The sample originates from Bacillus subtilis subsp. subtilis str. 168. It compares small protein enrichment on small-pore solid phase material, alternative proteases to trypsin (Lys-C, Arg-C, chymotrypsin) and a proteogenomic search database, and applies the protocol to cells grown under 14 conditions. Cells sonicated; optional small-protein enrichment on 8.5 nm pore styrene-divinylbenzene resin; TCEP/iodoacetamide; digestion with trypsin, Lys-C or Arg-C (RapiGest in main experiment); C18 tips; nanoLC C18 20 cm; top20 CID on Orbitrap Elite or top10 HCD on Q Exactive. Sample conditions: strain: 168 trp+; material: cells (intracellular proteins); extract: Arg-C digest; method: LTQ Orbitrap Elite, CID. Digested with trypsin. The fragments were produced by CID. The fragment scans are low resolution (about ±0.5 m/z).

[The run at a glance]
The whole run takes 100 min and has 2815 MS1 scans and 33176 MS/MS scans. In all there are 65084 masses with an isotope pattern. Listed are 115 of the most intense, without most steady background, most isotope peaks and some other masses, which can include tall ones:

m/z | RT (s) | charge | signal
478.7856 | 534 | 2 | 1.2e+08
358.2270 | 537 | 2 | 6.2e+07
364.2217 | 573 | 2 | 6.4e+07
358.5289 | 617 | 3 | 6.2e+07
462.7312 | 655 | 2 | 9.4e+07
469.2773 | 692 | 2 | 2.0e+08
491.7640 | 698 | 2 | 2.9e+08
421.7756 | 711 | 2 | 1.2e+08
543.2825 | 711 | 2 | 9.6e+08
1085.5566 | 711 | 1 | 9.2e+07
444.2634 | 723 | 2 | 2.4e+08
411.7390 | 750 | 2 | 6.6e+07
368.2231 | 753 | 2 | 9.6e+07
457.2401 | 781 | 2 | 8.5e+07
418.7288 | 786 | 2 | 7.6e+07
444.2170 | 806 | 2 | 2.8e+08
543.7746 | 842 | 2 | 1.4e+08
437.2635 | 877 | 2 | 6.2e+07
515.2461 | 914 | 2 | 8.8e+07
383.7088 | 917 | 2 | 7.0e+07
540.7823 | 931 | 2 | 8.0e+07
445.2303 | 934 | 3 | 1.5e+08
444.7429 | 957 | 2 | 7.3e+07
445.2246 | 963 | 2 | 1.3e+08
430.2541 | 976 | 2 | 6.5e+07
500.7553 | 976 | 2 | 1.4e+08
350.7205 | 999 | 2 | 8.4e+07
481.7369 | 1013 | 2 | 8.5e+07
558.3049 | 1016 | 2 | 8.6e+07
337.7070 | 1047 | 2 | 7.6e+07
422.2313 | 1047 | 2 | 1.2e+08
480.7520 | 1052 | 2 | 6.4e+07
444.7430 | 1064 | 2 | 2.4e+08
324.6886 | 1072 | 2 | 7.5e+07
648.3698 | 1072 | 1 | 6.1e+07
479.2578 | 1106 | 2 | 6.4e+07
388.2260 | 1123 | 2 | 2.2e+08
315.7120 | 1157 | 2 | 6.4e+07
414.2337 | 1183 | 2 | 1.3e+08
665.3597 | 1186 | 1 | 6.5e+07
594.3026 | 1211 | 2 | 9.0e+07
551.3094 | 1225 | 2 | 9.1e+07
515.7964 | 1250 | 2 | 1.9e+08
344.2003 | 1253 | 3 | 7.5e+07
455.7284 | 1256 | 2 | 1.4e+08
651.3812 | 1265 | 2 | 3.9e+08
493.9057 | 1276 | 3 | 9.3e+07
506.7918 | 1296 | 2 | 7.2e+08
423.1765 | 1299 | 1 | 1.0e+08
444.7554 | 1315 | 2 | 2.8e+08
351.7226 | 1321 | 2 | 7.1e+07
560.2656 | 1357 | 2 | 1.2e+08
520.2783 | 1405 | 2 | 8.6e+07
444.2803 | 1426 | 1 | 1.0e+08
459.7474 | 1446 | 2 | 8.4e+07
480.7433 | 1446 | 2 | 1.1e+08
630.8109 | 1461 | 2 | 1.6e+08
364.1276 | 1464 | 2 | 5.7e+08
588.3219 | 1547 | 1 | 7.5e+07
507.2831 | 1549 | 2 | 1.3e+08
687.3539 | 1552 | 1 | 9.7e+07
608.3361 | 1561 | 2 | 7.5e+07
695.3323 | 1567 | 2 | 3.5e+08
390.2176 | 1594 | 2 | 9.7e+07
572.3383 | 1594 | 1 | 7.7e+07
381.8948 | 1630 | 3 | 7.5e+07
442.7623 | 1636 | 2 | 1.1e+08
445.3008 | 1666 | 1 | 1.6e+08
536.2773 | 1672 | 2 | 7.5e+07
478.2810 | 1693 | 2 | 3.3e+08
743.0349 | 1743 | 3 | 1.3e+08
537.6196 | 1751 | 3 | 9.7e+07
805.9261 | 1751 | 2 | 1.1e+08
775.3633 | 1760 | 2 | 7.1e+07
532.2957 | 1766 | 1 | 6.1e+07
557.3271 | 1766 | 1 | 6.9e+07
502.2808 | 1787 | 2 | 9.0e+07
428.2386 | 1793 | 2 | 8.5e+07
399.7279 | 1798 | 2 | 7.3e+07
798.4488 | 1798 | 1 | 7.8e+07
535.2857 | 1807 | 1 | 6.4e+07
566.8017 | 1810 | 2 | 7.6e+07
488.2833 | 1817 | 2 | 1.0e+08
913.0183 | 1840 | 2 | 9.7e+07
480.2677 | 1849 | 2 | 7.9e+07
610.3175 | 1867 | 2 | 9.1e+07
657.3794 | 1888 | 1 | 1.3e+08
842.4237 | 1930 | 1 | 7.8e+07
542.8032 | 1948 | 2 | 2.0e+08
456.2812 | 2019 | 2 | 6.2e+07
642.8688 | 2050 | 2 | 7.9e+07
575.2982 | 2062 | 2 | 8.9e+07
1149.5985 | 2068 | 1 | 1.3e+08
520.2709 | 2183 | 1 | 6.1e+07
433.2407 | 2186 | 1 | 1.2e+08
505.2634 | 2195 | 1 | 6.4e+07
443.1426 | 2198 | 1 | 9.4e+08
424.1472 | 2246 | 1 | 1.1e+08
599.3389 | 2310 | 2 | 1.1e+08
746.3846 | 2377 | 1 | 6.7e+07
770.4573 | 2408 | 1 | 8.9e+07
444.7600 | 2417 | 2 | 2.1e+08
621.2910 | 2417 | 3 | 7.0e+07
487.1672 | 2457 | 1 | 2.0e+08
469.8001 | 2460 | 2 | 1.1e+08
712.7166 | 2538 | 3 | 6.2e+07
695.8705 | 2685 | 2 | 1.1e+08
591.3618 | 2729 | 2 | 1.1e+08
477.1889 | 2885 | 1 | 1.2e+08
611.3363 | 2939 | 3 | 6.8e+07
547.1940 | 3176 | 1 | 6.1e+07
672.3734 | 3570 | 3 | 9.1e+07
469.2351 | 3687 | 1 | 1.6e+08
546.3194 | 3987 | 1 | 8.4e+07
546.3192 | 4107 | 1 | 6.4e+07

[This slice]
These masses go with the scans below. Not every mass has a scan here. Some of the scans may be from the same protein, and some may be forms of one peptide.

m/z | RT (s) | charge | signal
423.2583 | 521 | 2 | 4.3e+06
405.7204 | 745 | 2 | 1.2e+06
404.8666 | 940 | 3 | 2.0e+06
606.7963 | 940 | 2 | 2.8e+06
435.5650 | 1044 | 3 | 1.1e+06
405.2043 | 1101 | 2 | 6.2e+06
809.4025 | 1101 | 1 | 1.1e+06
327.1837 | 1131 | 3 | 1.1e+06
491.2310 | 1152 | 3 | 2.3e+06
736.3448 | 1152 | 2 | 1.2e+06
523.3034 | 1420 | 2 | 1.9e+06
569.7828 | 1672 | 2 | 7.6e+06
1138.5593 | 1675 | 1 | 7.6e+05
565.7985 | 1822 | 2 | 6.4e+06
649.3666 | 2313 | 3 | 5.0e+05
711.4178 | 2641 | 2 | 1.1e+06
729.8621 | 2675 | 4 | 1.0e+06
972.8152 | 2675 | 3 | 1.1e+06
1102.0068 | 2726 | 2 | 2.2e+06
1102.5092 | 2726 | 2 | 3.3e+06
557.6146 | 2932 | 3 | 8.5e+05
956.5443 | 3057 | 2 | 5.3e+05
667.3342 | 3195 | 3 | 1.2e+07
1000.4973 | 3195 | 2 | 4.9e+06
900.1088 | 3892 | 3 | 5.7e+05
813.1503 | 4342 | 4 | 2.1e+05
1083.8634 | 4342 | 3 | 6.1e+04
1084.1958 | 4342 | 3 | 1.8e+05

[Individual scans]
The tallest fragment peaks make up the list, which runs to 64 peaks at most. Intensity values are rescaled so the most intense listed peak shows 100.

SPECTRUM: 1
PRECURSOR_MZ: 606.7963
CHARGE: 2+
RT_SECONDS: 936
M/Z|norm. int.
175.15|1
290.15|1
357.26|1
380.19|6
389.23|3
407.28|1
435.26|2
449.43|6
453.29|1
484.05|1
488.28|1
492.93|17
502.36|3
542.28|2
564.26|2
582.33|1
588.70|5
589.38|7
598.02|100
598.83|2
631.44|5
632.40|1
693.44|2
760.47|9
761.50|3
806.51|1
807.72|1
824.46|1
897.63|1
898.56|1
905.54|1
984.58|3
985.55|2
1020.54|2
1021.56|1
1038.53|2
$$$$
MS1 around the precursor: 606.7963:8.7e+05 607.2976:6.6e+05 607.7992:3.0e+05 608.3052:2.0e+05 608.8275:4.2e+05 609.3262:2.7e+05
Matches:
- EVSHEEIVDR	99%
Source protein: Putative phosphoesterase YjcG (yjcG, O31629)
Marked peaks: 175.15 is y1, 389.23 is y3, 449.43 is y7++, 492.93 is y8++, 502.36 is y4, 582.33 is b5, 598.02 is precursor-H2O++, 631.44 is y5, 632.40 is y5 iso1, 760.47 is y6, 761.50 is y6 iso1, 824.46 is b7, 984.58 is y8, 985.55 is y8 iso1, 1020.54 is b9-H2O, 1021.56 is b9-H2O iso1, 1038.53 is b9

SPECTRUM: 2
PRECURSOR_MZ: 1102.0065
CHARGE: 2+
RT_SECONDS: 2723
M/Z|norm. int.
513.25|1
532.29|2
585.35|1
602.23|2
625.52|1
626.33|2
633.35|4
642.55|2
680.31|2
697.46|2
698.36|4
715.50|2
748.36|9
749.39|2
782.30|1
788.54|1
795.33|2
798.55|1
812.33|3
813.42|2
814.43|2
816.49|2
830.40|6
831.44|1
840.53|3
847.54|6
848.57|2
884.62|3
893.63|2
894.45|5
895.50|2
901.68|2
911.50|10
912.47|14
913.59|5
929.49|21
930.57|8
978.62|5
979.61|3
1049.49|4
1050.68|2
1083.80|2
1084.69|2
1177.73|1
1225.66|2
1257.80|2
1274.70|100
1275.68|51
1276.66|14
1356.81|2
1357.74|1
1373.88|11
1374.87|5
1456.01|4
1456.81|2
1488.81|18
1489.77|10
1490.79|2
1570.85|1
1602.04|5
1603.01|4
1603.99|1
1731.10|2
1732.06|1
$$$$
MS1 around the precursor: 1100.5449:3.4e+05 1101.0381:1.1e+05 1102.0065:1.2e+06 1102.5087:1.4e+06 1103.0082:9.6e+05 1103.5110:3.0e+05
Matches:
- ASENAEIDVPQAMVDTELDR	99%
Source protein: Trigger factor (tig, P80698)
Marked peaks: 633.35 is y5, 698.36 is b7-NH3, 748.36 is y6, 749.39 is y6 iso1, 812.33 is b8-H2O, 847.54 is y7, 848.57 is y7 iso1, 911.50 is b9-H2O, 912.47 is b9-NH3, 913.59 is b9-NH3 iso1, 929.49 is b9, 930.57 is b9 iso1, 978.62 is y8, 979.61 is y8 iso1, 1049.49 is y9, 1050.68 is y9 iso1, 1274.70 is y11, 1275.68 is y11 iso1, 1373.88 is y12, 1374.87 is y12 iso1, 1456.01 is b14, 1456.81 is b14 iso1, 1488.81 is y13, 1489.77 is y13 iso1, 1602.04 is y14, 1603.01 is y14 iso1, 1731.10 is y15, 1732.06 is y15 iso1

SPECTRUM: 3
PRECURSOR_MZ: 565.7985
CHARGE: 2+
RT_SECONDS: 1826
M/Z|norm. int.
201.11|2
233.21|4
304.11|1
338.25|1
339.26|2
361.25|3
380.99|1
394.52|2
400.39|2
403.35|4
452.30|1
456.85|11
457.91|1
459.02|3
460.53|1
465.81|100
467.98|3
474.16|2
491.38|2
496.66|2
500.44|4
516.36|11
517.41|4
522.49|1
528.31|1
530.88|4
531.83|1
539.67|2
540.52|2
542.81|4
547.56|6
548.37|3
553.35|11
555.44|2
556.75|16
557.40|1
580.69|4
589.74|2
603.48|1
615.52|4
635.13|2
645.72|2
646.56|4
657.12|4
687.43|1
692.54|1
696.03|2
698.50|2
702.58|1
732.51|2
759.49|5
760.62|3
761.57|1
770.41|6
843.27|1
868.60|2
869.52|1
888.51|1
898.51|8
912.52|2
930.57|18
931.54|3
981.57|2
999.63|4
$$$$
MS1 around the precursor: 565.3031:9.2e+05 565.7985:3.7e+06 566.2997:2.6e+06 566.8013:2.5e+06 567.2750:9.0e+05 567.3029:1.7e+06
Matches:
- AEPTEELKTL	99%
Source protein: Putative phosphoesterase YjcG (yjcG, O31629)
Marked peaks: 201.11 is b2, 233.21 is y2, 361.25 is y3, 456.85 is y8-H2O++, 465.81 is y8++, 556.75 is precursor-H2O++, 732.51 is y6, 770.41 is b7, 898.51 is b8, 930.57 is y8, 931.54 is y8 iso1, 981.57 is b9-H2O, 999.63 is b9

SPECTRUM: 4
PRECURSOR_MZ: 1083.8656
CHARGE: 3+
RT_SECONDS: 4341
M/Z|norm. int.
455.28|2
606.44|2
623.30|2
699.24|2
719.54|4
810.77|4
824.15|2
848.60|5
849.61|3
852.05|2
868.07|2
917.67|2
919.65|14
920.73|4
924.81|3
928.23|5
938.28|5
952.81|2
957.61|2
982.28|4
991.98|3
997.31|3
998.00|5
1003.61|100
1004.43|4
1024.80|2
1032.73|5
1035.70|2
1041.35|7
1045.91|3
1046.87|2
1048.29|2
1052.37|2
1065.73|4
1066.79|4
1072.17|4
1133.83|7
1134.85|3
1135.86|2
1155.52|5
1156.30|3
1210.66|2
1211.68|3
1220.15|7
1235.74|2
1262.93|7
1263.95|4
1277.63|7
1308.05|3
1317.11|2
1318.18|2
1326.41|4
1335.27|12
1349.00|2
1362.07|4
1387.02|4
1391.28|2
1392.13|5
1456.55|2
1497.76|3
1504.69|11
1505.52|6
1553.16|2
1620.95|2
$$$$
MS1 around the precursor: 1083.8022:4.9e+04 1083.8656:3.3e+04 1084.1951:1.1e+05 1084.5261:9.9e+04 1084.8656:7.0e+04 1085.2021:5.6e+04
Matches:
- ELPELDDEFAKDIDEEVETLAELTEKTK	99%
Source protein: Trigger factor (tig, P80698)
Marked peaks: 606.44 is y5, 719.54 is y6, 810.77 is y14++, 848.60 is y7, 849.61 is y7 iso1, 868.07 is y15++, 919.65 is y8, 920.73 is y8 iso1, 924.81 is y16++, 982.28 is y17++, 1003.61 is y26+++, 1032.73 is y9, 1133.83 is y10, 1134.85 is y10 iso1, 1262.93 is y11, 1263.95 is y11 iso1, 1391.28 is y24++, 1497.76 is b13-H2O, 1504.69 is y26++

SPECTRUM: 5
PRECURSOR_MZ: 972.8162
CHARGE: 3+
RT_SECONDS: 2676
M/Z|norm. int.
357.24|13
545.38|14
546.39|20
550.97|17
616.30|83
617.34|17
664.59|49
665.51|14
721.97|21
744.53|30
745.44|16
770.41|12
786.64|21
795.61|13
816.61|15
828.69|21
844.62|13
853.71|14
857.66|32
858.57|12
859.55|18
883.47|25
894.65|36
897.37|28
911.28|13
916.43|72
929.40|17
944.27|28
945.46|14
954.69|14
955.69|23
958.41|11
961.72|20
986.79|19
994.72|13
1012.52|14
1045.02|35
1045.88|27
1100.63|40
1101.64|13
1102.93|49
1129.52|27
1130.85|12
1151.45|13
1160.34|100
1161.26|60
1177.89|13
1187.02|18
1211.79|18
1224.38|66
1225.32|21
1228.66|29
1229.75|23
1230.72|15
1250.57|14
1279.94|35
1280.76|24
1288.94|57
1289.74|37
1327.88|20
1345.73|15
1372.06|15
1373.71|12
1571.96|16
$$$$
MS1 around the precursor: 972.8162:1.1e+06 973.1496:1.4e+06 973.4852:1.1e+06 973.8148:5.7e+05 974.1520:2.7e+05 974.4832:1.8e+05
Matches:
- GLGIEKDDTTVTDEDVQNELKALQER	99%
Source protein: Trigger factor (tig, P80698)
Marked peaks: 357.24 is b7++, 545.38 is y4, 550.97 is y9++, 616.30 is y5, 617.34 is y5 iso1, 664.59 is y11++ or b13-H2O++, 721.97 is y12++, 744.53 is y6, 745.44 is y6 iso1, 786.64 is y13++ or b15-H2O++, 795.61 is b15++, 816.61 is y21+++, 857.66 is y7, 858.57 is y7 iso1, 859.55 is y22+++, 894.65 is y15++, 897.37 is y23+++, 916.43 is y24+++, 929.40 is b9, 944.27 is y16++, 986.79 is y8, 994.72 is y17++, 1012.52 is b10-H2O, 1045.02 is y18++, 1100.63 is y9, 1101.64 is y9 iso1, 1102.93 is y19++, 1129.52 is b11, 1160.34 is y20++, 1187.02 is b22++, 1224.38 is y21++, 1228.66 is y10, 1229.75 is y10 iso1, 1288.94 is y22++, 1327.88 is y11, 1345.73 is b13, 1372.06 is b25++, 1373.71 is y24++, 1571.96 is y13

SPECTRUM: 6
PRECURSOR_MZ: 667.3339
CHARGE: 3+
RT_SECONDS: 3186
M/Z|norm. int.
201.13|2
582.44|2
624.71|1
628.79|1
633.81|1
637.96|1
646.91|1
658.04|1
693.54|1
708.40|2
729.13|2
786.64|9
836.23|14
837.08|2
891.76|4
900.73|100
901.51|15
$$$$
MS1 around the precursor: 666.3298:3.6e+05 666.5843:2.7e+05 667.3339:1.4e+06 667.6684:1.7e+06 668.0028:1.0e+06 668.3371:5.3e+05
Matches:
- TVEVDAETFKTALDDAFK	90%
Source protein: Trigger factor (tig, P80698)
Marked peaks: 201.13 is b2, 729.13 is y13++, 786.64 is y14++, 836.23 is y15++, 900.73 is y16++

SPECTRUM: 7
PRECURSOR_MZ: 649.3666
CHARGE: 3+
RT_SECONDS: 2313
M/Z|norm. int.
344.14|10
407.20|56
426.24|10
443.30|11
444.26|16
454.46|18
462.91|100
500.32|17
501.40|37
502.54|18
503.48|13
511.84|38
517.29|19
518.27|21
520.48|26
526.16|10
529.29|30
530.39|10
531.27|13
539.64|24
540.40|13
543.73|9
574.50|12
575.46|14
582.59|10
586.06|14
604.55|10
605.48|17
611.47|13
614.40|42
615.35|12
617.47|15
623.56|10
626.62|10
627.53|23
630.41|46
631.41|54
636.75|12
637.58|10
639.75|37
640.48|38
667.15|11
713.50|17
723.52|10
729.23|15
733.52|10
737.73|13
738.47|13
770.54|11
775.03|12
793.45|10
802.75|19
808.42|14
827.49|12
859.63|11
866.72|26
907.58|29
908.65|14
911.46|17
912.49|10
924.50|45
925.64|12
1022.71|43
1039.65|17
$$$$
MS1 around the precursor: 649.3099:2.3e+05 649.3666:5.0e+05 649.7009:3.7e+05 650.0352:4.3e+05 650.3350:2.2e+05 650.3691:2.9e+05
Matches:
- NPNAKVIAVDPNVIPLGSK	99%
Source protein: Cell wall-binding protein YocH (yocH, O34669) (or a close relative)
Marked peaks: 462.91 is y9++, 501.40 is y5, 511.84 is b10++, 520.48 is y10++, 605.48 is y12++, 614.40 is y6, 615.35 is y6 iso1, 617.47 is b12++, 667.15 is b13++, 713.50 is y7, 723.52 is b14++, 808.42 is b8, 827.49 is y8, 907.58 is b9, 908.65 is b9 iso1, 924.50 is y9, 925.64 is y9 iso1, 1022.71 is b10, 1039.65 is y10

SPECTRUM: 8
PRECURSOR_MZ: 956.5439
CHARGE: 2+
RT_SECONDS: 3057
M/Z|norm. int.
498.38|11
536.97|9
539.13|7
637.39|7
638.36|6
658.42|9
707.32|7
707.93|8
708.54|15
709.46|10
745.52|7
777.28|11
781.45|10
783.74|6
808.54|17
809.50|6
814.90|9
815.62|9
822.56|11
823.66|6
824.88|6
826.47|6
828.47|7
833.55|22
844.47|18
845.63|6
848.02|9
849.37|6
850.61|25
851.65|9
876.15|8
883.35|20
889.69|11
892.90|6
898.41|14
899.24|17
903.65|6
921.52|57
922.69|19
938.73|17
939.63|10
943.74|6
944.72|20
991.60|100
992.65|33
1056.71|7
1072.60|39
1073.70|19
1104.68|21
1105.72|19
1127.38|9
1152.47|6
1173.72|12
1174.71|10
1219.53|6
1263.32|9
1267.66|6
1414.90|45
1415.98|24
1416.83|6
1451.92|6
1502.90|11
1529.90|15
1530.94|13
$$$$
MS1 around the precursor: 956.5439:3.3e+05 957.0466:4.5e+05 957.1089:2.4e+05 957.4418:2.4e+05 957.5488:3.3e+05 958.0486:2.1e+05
Matches:
- VIAVDPNVIPLGSKVYVE	99%
Source protein: Cell wall-binding protein YocH (yocH, O34669)
Marked peaks: 498.38 is b5, 637.39 is y5, 707.93 is y13++, 709.46 is b7, 781.45 is y7, 808.54 is b8, 809.50 is b8 iso1, 833.55 is b16++, 850.61 is y16++, 903.65 is b9-H2O, 921.52 is b9, 922.69 is b9 iso1, 991.60 is y9, 992.65 is y9 iso1, 1104.68 is y10, 1105.72 is y10 iso1, 1414.90 is y13, 1415.98 is y13 iso1, 1502.90 is b15, 1529.90 is y14, 1530.94 is y14 iso1

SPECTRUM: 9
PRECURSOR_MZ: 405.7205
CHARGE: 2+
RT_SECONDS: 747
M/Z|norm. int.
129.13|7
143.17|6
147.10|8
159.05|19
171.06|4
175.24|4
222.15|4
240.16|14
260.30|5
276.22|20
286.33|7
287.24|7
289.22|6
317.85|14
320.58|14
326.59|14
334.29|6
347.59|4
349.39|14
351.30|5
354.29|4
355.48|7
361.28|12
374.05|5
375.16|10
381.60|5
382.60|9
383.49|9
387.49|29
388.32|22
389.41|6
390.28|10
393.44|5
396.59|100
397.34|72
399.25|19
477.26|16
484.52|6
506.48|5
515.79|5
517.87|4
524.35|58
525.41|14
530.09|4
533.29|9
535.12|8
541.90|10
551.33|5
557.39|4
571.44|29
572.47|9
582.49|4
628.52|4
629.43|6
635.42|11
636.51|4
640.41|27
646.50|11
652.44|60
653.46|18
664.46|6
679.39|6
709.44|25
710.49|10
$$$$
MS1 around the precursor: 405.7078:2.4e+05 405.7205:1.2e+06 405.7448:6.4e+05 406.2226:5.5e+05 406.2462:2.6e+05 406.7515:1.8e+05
Matches:
- TGQYTIK	98%
Source protein: Cell wall-binding protein YocH (yocH, O34669) (or a close relative)
Marked peaks: 129.13 is y1-H2O, 147.10 is y1, 159.05 is b2, 260.30 is y2, 361.28 is y3, 396.59 is precursor-H2O++, 524.35 is y4, 525.41 is y4 iso1, 533.29 is b5-H2O, 551.33 is b5, 635.42 is y5-NH3, 636.51 is y5-NH3 iso1, 652.44 is y5, 653.46 is y5 iso1, 664.46 is b6, 709.44 is y6, 710.49 is y6 iso1

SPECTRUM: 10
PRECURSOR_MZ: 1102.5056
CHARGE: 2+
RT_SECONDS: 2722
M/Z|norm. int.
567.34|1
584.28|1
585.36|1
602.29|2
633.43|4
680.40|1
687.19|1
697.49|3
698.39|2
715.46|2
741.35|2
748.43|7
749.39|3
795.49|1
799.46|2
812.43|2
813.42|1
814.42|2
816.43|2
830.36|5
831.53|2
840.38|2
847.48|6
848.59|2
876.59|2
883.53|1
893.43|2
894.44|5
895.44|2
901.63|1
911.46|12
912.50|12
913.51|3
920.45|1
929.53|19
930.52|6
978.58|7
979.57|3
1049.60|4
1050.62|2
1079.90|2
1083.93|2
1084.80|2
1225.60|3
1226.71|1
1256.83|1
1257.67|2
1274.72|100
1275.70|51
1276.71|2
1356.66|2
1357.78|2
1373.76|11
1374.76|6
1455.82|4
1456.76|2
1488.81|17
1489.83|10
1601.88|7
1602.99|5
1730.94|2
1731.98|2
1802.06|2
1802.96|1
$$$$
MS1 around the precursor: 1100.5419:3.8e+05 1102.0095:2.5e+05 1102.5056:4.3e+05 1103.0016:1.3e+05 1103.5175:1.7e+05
Matches:
- ASENAEIDVPQAMVDTELDR selected as M+1	85%
- something unlisted	15%
Source protein: Trigger factor (tig, P80698)
Marked peaks: 633.43 is y5, 697.49 is b7-H2O, 715.46 is b7, 748.43 is y6, 749.39 is y6 iso1, 812.43 is b8-H2O, 830.36 is b8, 831.53 is b8 iso1, 847.48 is y7, 848.59 is y7 iso1, 911.46 is b9-H2O, 912.50 is b9-NH3, 913.51 is b9-NH3 iso1, 929.53 is b9, 930.52 is b9 iso1, 978.58 is y8, 979.57 is y8 iso1, 1049.60 is y9, 1050.62 is y9 iso1, 1225.60 is b12, 1226.71 is b12 iso1, 1274.72 is y11, 1275.70 is y11 iso1, 1356.66 is b13, 1357.78 is b13 iso1, 1373.76 is y12, 1374.76 is y12 iso1, 1455.82 is b14, 1456.76 is b14 iso1, 1488.81 is y13, 1489.83 is y13 iso1, 1601.88 is y14, 1602.99 is y14 iso1, 1730.94 is y15, 1731.98 is y15 iso1

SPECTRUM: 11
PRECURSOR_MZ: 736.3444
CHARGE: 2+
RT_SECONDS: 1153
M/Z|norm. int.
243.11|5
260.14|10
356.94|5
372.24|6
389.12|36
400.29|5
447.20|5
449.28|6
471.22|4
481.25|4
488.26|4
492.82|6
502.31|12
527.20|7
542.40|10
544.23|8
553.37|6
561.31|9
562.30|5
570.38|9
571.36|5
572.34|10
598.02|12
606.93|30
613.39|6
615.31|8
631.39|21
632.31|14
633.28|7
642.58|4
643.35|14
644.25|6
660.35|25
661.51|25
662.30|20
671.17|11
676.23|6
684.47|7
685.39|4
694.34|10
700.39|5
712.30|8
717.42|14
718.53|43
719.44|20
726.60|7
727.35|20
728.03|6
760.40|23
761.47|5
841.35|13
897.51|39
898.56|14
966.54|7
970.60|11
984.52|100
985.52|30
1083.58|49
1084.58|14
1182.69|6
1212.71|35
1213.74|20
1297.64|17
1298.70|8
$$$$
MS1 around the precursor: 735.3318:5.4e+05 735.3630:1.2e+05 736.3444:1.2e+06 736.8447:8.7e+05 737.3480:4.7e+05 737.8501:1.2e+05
Compared with scan 1, the neutral mass is about 259.10 Da heavier. The peaks in common include that scan's y4, y5, y6, y7++, y8 and y8++. Moved by the same mass: that scan's b5 to 841.35 (b7 here), b9 to 1297.64 (b11 here).
Matches:
- MQEVSHEEIVDR	99%
Source protein: Putative phosphoesterase YjcG (yjcG, O31629)
Marked peaks: 243.11 is b2-NH3, 260.14 is b2, 389.12 is b3 or y3, 449.28 is y7++, 471.22 is b4-NH3, 488.26 is b4, 492.82 is y8++, 502.31 is y4, 542.40 is y9++ or b9++, 598.02 is y10-H2O++, 606.93 is y10++, 613.39 is y5-H2O, 631.39 is y5, 671.17 is y11++, 694.34 is b6-H2O, 712.30 is b6, 727.35 is precursor-H2O++, 760.40 is y6, 761.47 is y6 iso1, 841.35 is b7, 897.51 is y7, 898.56 is y7 iso1, 966.54 is y8-H2O, 984.52 is y8, 985.52 is y8 iso1, 1083.58 is y9, 1084.58 is y9 iso1, 1182.69 is b10, 1212.71 is y10, 1213.74 is y10 iso1, 1297.64 is b11, 1298.70 is b11 iso1

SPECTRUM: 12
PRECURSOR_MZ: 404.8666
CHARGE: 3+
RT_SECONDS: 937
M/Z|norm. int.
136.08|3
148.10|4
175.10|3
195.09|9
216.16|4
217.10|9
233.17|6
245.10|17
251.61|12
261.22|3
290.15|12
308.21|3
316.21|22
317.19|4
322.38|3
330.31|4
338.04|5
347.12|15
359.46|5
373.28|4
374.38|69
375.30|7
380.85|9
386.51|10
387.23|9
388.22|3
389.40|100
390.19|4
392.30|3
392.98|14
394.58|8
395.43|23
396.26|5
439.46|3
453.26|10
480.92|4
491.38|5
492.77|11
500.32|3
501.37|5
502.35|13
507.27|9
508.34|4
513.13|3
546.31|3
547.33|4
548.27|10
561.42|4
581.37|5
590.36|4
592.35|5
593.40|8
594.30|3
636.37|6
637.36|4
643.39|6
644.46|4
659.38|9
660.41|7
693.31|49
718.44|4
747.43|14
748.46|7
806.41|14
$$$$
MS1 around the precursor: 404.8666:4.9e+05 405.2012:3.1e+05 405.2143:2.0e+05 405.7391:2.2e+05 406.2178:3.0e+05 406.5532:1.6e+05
Same neutral mass as scan 1, at another charge and at about the same time. Recurring here: that scan's y1, y3, y4 and y8++.
Matches:
- EVSHEEIVDR	99%
Source protein: Putative phosphoesterase YjcG (yjcG, O31629)
Marked peaks: 175.10 is y1, 251.61 is y4++, 290.15 is y2, 316.21 is b3 or y5++, 380.85 is y6++, 389.40 is y3, 453.26 is b4, 492.77 is y8++, 502.35 is y4, 693.31 is b6-H2O, 806.41 is b7-H2O

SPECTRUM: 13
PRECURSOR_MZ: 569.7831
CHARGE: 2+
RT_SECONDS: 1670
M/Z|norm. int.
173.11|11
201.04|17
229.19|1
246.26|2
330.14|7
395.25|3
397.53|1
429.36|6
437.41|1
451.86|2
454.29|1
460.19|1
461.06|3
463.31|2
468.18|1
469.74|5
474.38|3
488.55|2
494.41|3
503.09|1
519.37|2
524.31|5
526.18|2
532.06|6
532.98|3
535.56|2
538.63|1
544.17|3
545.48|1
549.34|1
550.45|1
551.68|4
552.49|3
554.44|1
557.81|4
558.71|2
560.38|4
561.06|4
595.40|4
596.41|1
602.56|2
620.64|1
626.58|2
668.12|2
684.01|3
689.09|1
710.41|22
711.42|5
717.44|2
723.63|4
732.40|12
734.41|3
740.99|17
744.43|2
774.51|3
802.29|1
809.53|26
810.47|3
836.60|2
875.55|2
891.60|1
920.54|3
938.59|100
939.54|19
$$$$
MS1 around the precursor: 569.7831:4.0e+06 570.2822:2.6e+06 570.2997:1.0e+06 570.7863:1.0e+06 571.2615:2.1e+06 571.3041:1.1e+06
Matches:
- TVEVDAETFK	99%
Source protein: Trigger factor (tig, P80698)
Marked peaks: 173.11 is a2, 201.04 is b2, 330.14 is b3, 395.25 is y3, 429.36 is b4, 469.74 is y8++, 519.37 is y9++, 524.31 is y4, 544.17 is b5, 595.40 is y5, 596.41 is y5 iso1, 710.41 is y6, 711.42 is y6 iso1, 744.43 is b7, 809.53 is y7, 810.47 is y7 iso1, 920.54 is y8-H2O, 938.59 is y8, 939.54 is y8 iso1

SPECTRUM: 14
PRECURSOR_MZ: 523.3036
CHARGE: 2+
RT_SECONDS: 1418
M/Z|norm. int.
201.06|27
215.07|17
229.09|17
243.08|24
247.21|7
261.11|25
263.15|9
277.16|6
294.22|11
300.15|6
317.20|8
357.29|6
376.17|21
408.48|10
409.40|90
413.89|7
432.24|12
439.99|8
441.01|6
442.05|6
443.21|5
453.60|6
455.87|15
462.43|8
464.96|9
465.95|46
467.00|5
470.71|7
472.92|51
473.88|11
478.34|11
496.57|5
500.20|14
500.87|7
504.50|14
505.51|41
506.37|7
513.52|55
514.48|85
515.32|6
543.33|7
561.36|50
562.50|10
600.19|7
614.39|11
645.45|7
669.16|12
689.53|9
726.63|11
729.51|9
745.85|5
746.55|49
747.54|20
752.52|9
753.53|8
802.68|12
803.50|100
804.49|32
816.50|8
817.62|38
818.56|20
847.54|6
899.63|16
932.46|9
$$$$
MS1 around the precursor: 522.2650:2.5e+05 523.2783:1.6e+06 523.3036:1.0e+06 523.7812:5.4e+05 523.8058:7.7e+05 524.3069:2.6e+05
Matches:
- DLAGKPAVFK	99%
Source protein: Trigger factor (tig, P80698)
Marked peaks: 201.06 is a2, 229.09 is b2, 277.16 is y2-NH3, 294.22 is y2, 300.15 is b3, 357.29 is b4, 409.40 is y8++, 465.95 is y9++, 514.48 is precursor-H2O++, 543.33 is y5-H2O, 561.36 is y5, 562.50 is y5 iso1, 689.53 is y6, 729.51 is y7-NH3, 746.55 is y7, 747.54 is y7 iso1, 752.52 is b8, 817.62 is y8, 818.56 is y8 iso1, 899.63 is b9

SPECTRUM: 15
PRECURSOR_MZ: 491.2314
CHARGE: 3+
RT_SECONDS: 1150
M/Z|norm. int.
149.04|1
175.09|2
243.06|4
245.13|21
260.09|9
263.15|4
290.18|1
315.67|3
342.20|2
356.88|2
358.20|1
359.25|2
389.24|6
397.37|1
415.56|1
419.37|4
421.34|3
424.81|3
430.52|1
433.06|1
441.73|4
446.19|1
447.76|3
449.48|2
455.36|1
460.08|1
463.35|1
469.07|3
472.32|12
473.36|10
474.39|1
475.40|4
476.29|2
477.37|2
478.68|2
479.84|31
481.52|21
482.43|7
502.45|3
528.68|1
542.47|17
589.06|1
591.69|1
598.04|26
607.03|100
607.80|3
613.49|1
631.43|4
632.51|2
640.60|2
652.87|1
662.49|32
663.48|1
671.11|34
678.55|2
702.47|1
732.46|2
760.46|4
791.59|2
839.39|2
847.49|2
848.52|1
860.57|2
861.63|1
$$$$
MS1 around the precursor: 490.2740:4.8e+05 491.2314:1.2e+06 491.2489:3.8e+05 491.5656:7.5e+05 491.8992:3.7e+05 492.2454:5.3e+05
The same neutral mass as scan 11, in a different charge state and at about the same time. Recurring here: scan 11's b2, y4, y5, y6, y7++, y10++ and y11++.
Matches:
- MQEVSHEEIVDR	99%
Source protein: Putative phosphoesterase YjcG (yjcG, O31629)
Marked peaks: 260.09 is b2, 356.88 is b6++, 421.34 is b7++, 449.48 is y7++, 502.45 is y4, 542.47 is y9++ or b9++, 598.04 is y10-H2O++, 607.03 is y10++, 631.43 is y5, 632.51 is y5 iso1, 671.11 is y11++, 760.46 is y6

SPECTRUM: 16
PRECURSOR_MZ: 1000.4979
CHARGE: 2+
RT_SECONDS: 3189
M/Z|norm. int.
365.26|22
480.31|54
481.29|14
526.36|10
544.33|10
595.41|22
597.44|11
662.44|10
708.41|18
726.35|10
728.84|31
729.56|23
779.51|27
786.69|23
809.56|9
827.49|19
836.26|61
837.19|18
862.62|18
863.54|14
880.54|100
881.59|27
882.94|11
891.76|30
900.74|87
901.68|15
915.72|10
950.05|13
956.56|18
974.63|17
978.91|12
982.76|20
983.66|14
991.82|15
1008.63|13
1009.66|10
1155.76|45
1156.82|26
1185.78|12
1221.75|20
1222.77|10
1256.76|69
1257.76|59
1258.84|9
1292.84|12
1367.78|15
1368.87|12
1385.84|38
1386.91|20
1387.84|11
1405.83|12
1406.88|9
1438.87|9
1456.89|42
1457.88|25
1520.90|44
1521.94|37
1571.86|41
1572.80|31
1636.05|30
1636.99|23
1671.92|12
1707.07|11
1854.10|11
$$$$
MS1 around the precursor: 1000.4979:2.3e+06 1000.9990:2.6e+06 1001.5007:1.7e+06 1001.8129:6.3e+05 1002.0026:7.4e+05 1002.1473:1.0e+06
Same neutral mass as scan 6, at another charge and at about the same time. Recurring here: scan 6's y13++, y14++, y15++ and y16++.
Matches:
- TVEVDAETFKTALDDAFK	99%
Source protein: Trigger factor (tig, P80698)
Marked peaks: 365.26 is y3, 480.31 is y4, 481.29 is y4 iso1, 526.36 is b5-H2O, 544.33 is b5, 595.41 is y5, 597.44 is b6-H2O, 708.41 is y6, 726.35 is b7-H2O, 728.84 is y13++, 779.51 is y7, 786.69 is y14++, 827.49 is b8-H2O, 836.26 is y15++, 862.62 is y8-H2O, 880.54 is y8, 881.59 is y8 iso1, 891.76 is y16-H2O++, 900.74 is y16++, 950.05 is y17++, 974.63 is b9-H2O, 991.82 is precursor-H2O++, 1008.63 is y9, 1009.66 is y9 iso1, 1155.76 is y10, 1156.82 is y10 iso1, 1221.75 is b11, 1222.77 is b11 iso1, 1256.76 is y11, 1257.76 is y11 iso1, 1292.84 is b12, 1367.78 is y12-H2O, 1368.87 is y12-H2O iso1, 1385.84 is y12, 1386.91 is y12 iso1, 1405.83 is b13, 1406.88 is b13 iso1, 1438.87 is y13-H2O, 1456.89 is y13, 1457.88 is y13 iso1, 1520.90 is b14, 1521.94 is b14 iso1, 1571.86 is y14, 1572.80 is y14 iso1, 1707.07 is b16, 1854.10 is b17

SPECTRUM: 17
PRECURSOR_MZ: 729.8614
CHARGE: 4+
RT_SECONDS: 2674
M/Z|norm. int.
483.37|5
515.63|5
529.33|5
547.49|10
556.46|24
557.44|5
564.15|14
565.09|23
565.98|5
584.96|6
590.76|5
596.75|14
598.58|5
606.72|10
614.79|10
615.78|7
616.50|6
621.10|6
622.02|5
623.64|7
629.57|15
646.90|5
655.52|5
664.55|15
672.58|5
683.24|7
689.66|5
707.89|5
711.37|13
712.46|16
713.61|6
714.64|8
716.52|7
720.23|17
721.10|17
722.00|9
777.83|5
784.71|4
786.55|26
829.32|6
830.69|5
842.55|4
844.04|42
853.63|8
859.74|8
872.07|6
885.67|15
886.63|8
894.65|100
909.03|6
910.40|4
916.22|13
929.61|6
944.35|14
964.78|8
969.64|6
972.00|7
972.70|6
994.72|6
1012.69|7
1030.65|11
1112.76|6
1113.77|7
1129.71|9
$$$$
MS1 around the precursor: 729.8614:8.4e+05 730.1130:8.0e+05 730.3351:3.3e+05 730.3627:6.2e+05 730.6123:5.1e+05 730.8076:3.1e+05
Same neutral mass as scan 5, at another charge and at about the same time. Shared peaks include that scan's b11, y15++, y16++, y17++, y22+++ and y24+++.
Matches:
- GLGIEKDDTTVTDEDVQNELKALQER	99%
Source protein: Trigger factor (tig, P80698)
Marked peaks: 596.75 is y15+++, 614.79 is y10++, 664.55 is y11++ or b13-H2O++, 786.55 is y13++ or b15-H2O++, 844.04 is y14++, 859.74 is y22+++, 885.67 is y15-H2O++, 894.65 is y15++, 916.22 is y24+++, 944.35 is y16++, 994.72 is y17++, 1030.65 is b19++ or b10, 1129.71 is b11

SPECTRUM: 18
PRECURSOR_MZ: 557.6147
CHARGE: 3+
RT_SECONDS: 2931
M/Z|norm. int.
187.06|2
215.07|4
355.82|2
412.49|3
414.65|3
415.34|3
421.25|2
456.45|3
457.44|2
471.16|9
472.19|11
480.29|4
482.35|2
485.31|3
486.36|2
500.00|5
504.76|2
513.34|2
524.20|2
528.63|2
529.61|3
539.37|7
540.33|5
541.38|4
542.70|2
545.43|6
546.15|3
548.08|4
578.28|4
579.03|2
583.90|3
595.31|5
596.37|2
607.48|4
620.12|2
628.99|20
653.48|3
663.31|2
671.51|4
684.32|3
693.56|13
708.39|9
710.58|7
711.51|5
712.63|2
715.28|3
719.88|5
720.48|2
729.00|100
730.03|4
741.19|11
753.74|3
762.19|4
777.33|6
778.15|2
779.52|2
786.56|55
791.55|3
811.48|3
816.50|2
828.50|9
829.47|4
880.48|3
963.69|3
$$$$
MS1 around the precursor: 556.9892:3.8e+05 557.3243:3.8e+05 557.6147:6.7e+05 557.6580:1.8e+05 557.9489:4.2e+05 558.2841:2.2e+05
Relative to scan 16, this peptide measures about 329.16 Da lighter. Recurring here: that scan's y4, y5, y6, y7, y8, y13++ and y14++. Moved by the same mass: scan 16's b5 to 215.07 (b2 here).
Matches:
- VDAETFKTALDDAFK	99%
Source protein: Trigger factor (tig, P80698)
Marked peaks: 215.07 is b2, 415.34 is b4, 480.29 is y4, 595.31 is y5, 628.99 is y11++, 663.31 is b6, 693.56 is y12++, 708.39 is y6, 729.00 is y13++, 779.52 is y7, 786.56 is y14++, 791.55 is b7, 880.48 is y8

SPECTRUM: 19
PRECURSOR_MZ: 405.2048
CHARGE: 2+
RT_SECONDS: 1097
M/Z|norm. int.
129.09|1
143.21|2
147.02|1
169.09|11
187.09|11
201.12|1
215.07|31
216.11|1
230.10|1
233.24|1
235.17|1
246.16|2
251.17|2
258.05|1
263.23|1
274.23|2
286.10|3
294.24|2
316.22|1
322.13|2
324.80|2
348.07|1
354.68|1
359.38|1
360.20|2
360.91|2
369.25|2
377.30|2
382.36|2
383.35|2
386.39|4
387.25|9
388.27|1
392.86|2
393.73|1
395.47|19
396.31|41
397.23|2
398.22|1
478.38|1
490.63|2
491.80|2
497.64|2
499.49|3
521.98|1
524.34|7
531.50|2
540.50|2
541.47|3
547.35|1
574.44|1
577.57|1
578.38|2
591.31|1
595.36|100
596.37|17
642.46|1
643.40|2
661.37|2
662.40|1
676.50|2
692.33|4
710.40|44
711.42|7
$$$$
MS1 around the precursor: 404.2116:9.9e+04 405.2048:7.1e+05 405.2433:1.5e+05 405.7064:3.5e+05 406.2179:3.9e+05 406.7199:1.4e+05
Compared with scan 13, the neutral mass is about 329.16 Da lighter. The peaks in common include that scan's y3, y4, y5 and y6. Shifted by that mass: scan 13's b5 to 215.07 (b2 here).
Matches:
- VDAETFK	99%
Source protein: Trigger factor (tig, P80698)
Marked peaks: 187.09 is a2, 215.07 is b2, 286.10 is b3, 387.25 is a4, 395.47 is y3, 396.31 is precursor-H2O++, 524.34 is y4, 595.36 is y5, 596.37 is y5 iso1, 692.33 is y6-H2O, 710.40 is y6, 711.42 is y6 iso1

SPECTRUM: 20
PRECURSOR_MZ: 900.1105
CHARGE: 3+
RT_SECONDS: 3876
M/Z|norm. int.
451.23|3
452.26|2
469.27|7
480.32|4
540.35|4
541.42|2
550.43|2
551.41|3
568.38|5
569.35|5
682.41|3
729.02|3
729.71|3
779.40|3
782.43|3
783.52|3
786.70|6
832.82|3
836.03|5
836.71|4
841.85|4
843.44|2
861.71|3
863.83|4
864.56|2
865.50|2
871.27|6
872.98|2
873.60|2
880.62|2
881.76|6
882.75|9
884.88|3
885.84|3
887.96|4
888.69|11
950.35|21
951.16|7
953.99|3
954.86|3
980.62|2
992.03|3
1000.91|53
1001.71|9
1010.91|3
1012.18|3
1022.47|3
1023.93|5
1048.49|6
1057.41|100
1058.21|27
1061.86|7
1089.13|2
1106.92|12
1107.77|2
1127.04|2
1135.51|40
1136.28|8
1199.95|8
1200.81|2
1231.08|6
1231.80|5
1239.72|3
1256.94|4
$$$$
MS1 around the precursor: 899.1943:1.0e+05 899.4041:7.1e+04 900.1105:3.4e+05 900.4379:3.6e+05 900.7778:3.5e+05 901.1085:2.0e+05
Relative to scan 16, this peptide measures about 698.33 Da heavier. The peaks in common include scan 16's y4, y7, y13++, y15++ and y17++. Shifted by that mass, divided by the ion's charge: that scan's y14++ to 1135.51 (y21++ here).
Matches:
- EGNEGVLTVEVDAETFKTALDDAFK	99%
Source protein: Trigger factor (tig, P80698)
Marked peaks: 480.32 is y4, 729.02 is y13++, 779.40 is y7, 836.03 is y15++, 950.35 is y17++, 1000.91 is y18++, 1057.41 is y19++, 1106.92 is y20++, 1135.51 is y21++, 1199.95 is y22++

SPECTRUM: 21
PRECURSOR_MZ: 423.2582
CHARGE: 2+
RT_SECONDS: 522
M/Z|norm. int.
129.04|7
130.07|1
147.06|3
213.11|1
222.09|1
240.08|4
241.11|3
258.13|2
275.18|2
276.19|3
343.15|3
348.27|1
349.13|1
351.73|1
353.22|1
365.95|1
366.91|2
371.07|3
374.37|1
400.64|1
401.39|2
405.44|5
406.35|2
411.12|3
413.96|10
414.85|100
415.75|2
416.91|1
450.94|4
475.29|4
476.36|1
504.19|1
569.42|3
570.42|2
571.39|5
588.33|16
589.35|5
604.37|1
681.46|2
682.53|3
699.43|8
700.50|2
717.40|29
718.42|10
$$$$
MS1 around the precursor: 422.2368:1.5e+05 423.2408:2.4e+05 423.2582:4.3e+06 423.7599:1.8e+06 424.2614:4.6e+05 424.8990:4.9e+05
Matches:
- KEITVQK	99%
Source protein: Cell wall-binding protein YocH (yocH, O34669)
Marked peaks: 129.04 is y1-H2O, 147.06 is y1, 240.08 is b2-H2O, 343.15 is a3, 413.96 is precursor-H2O++, 475.29 is y4, 476.36 is y4 iso1, 588.33 is y5, 589.35 is y5 iso1, 717.40 is y6, 718.42 is y6 iso1

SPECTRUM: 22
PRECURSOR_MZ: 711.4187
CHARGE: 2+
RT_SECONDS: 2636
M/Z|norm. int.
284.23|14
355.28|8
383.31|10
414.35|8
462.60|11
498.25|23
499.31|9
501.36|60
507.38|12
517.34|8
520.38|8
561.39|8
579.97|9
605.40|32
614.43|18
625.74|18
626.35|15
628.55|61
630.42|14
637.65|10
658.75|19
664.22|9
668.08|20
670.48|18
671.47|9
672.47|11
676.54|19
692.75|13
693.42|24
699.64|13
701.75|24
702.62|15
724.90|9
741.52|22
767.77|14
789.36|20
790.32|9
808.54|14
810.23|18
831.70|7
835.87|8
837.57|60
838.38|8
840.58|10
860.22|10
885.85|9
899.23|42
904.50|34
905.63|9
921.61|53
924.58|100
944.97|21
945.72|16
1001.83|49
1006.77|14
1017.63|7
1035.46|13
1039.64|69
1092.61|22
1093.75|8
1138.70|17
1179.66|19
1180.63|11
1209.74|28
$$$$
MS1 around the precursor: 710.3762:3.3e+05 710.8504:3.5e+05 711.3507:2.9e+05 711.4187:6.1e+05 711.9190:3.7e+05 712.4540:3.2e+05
Against scan 8, this peptide measures about 490.25 Da lighter. Shared peaks include scan 8's b5, b8 and b9. Moved by the same mass, divided by the ion's charge: that scan's y9 to 501.36 (y5 here), y10 to 614.43 (y6 here), y13 to 924.58 (y9 here), y14 to 1039.64 (y10 here), y16++ to 605.40 (y12++ here).
Matches:
- VIAVDPNVIPLGSK	99%
Source protein: Cell wall-binding protein YocH (yocH, O34669) (or a close relative)
Marked peaks: 284.23 is b3, 355.28 is a4, 383.31 is b4, 414.35 is y8++, 498.25 is b5, 499.31 is b5 iso1, 501.36 is y5, 520.38 is y10++, 605.40 is y12++, 614.43 is y6, 808.54 is b8, 921.61 is b9, 924.58 is y9, 1039.64 is y10, 1138.70 is y11, 1209.74 is y12

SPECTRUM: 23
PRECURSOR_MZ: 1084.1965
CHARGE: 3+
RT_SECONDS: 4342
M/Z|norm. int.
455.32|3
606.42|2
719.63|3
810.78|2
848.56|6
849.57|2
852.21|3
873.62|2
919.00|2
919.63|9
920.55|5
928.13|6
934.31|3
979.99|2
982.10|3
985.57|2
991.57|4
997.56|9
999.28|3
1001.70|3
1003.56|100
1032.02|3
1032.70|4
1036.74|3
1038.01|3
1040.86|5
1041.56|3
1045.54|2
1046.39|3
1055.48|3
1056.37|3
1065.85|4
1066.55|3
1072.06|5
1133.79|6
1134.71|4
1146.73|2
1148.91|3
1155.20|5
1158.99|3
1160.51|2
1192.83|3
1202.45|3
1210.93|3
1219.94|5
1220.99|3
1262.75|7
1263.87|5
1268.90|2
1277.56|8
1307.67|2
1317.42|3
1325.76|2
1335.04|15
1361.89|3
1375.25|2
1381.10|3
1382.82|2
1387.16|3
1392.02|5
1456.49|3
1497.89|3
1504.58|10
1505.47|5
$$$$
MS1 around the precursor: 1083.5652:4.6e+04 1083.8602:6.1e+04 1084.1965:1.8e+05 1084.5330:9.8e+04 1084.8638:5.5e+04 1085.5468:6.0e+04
Matches:
- ELPELDDEFAKDIDEEVETLAELTEKTK selected as M+1	99%
Source protein: Trigger factor (tig, P80698)
Marked peaks: 606.42 is y5, 719.63 is y6, 848.56 is y7, 849.57 is y7 iso1, 919.63 is y8, 920.55 is y8 iso1, 982.10 is y17++, 997.56 is y26-H2O+++ or y26-NH3+++, 1003.56 is y26+++, 1032.70 is y9, 1133.79 is y10, 1134.71 is y10 iso1, 1155.20 is y20++, 1262.75 is y11, 1263.87 is y11 iso1, 1277.56 is y22++, 1335.04 is y23++, 1361.89 is y12, 1497.89 is b13-H2O, 1504.58 is y26++

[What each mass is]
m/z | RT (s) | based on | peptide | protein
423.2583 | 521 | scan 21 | KEITVQK | yocH
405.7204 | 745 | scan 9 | TGQYTIK | yocH (or a close relative)
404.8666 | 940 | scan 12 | EVSHEEIVDR | yjcG
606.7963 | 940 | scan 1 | EVSHEEIVDR | yjcG
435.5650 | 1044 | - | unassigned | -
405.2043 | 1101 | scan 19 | VDAETFK | tig
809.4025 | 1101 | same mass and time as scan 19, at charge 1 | VDAETFK | tig
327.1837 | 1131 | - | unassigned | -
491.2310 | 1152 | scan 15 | MQEVSHEEIVDR | yjcG
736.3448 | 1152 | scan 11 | MQEVSHEEIVDR | yjcG
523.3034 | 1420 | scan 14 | DLAGKPAVFK | tig
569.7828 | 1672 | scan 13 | TVEVDAETFK | tig
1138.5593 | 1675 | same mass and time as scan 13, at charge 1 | TVEVDAETFK | tig
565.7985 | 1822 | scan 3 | AEPTEELKTL | yjcG
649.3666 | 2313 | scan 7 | NPNAKVIAVDPNVIPLGSK | yocH (or a close relative)
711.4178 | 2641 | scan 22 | VIAVDPNVIPLGSK | yocH (or a close relative)
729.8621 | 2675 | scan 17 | GLGIEKDDTTVTDEDVQNELKALQER | tig
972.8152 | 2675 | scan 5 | GLGIEKDDTTVTDEDVQNELKALQER | tig
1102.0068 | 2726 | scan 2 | ASENAEIDVPQAMVDTELDR | tig
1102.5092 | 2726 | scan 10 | ASENAEIDVPQAMVDTELDR selected as M+1 | tig
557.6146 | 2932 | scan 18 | VDAETFKTALDDAFK | tig
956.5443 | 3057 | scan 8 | VIAVDPNVIPLGSKVYVE | yocH
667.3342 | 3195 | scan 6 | TVEVDAETFKTALDDAFK | tig
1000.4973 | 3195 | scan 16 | TVEVDAETFKTALDDAFK | tig
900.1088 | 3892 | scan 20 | EGNEGVLTVEVDAETFKTALDDAFK | tig
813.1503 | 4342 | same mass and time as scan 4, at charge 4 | ELPELDDEFAKDIDEEVETLAELTEKTK | tig
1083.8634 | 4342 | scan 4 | ELPELDDEFAKDIDEEVETLAELTEKTK | tig
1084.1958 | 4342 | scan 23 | ELPELDDEFAKDIDEEVETLAELTEKTK selected as M+1 | tig

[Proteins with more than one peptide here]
- Scans 1, 3, 11, 12 and 15: 3 peptides of Putative phosphoesterase YjcG (yjcG, O31629). These scans cover residues 86-95 and 136-147 of its 171 residues.
- Scans 2, 4, 5, 6, 10, 13, 14, 16, 17, 18, 19, 20 and 23: 9 peptides of Trigger factor (tig, P80698). These scans cover residues 9-33, 123-148, 227-236, 246-273 and 296-315 of its 424 residues.
- Scans 7, 8, 9, 21 and 22: 5 peptides of Cell wall-binding protein YocH (yocH, O34669). These scans cover residues 26-32, 77-83 and 222-244 of its 287 residues. 3 of the peptides could also come from a close relative.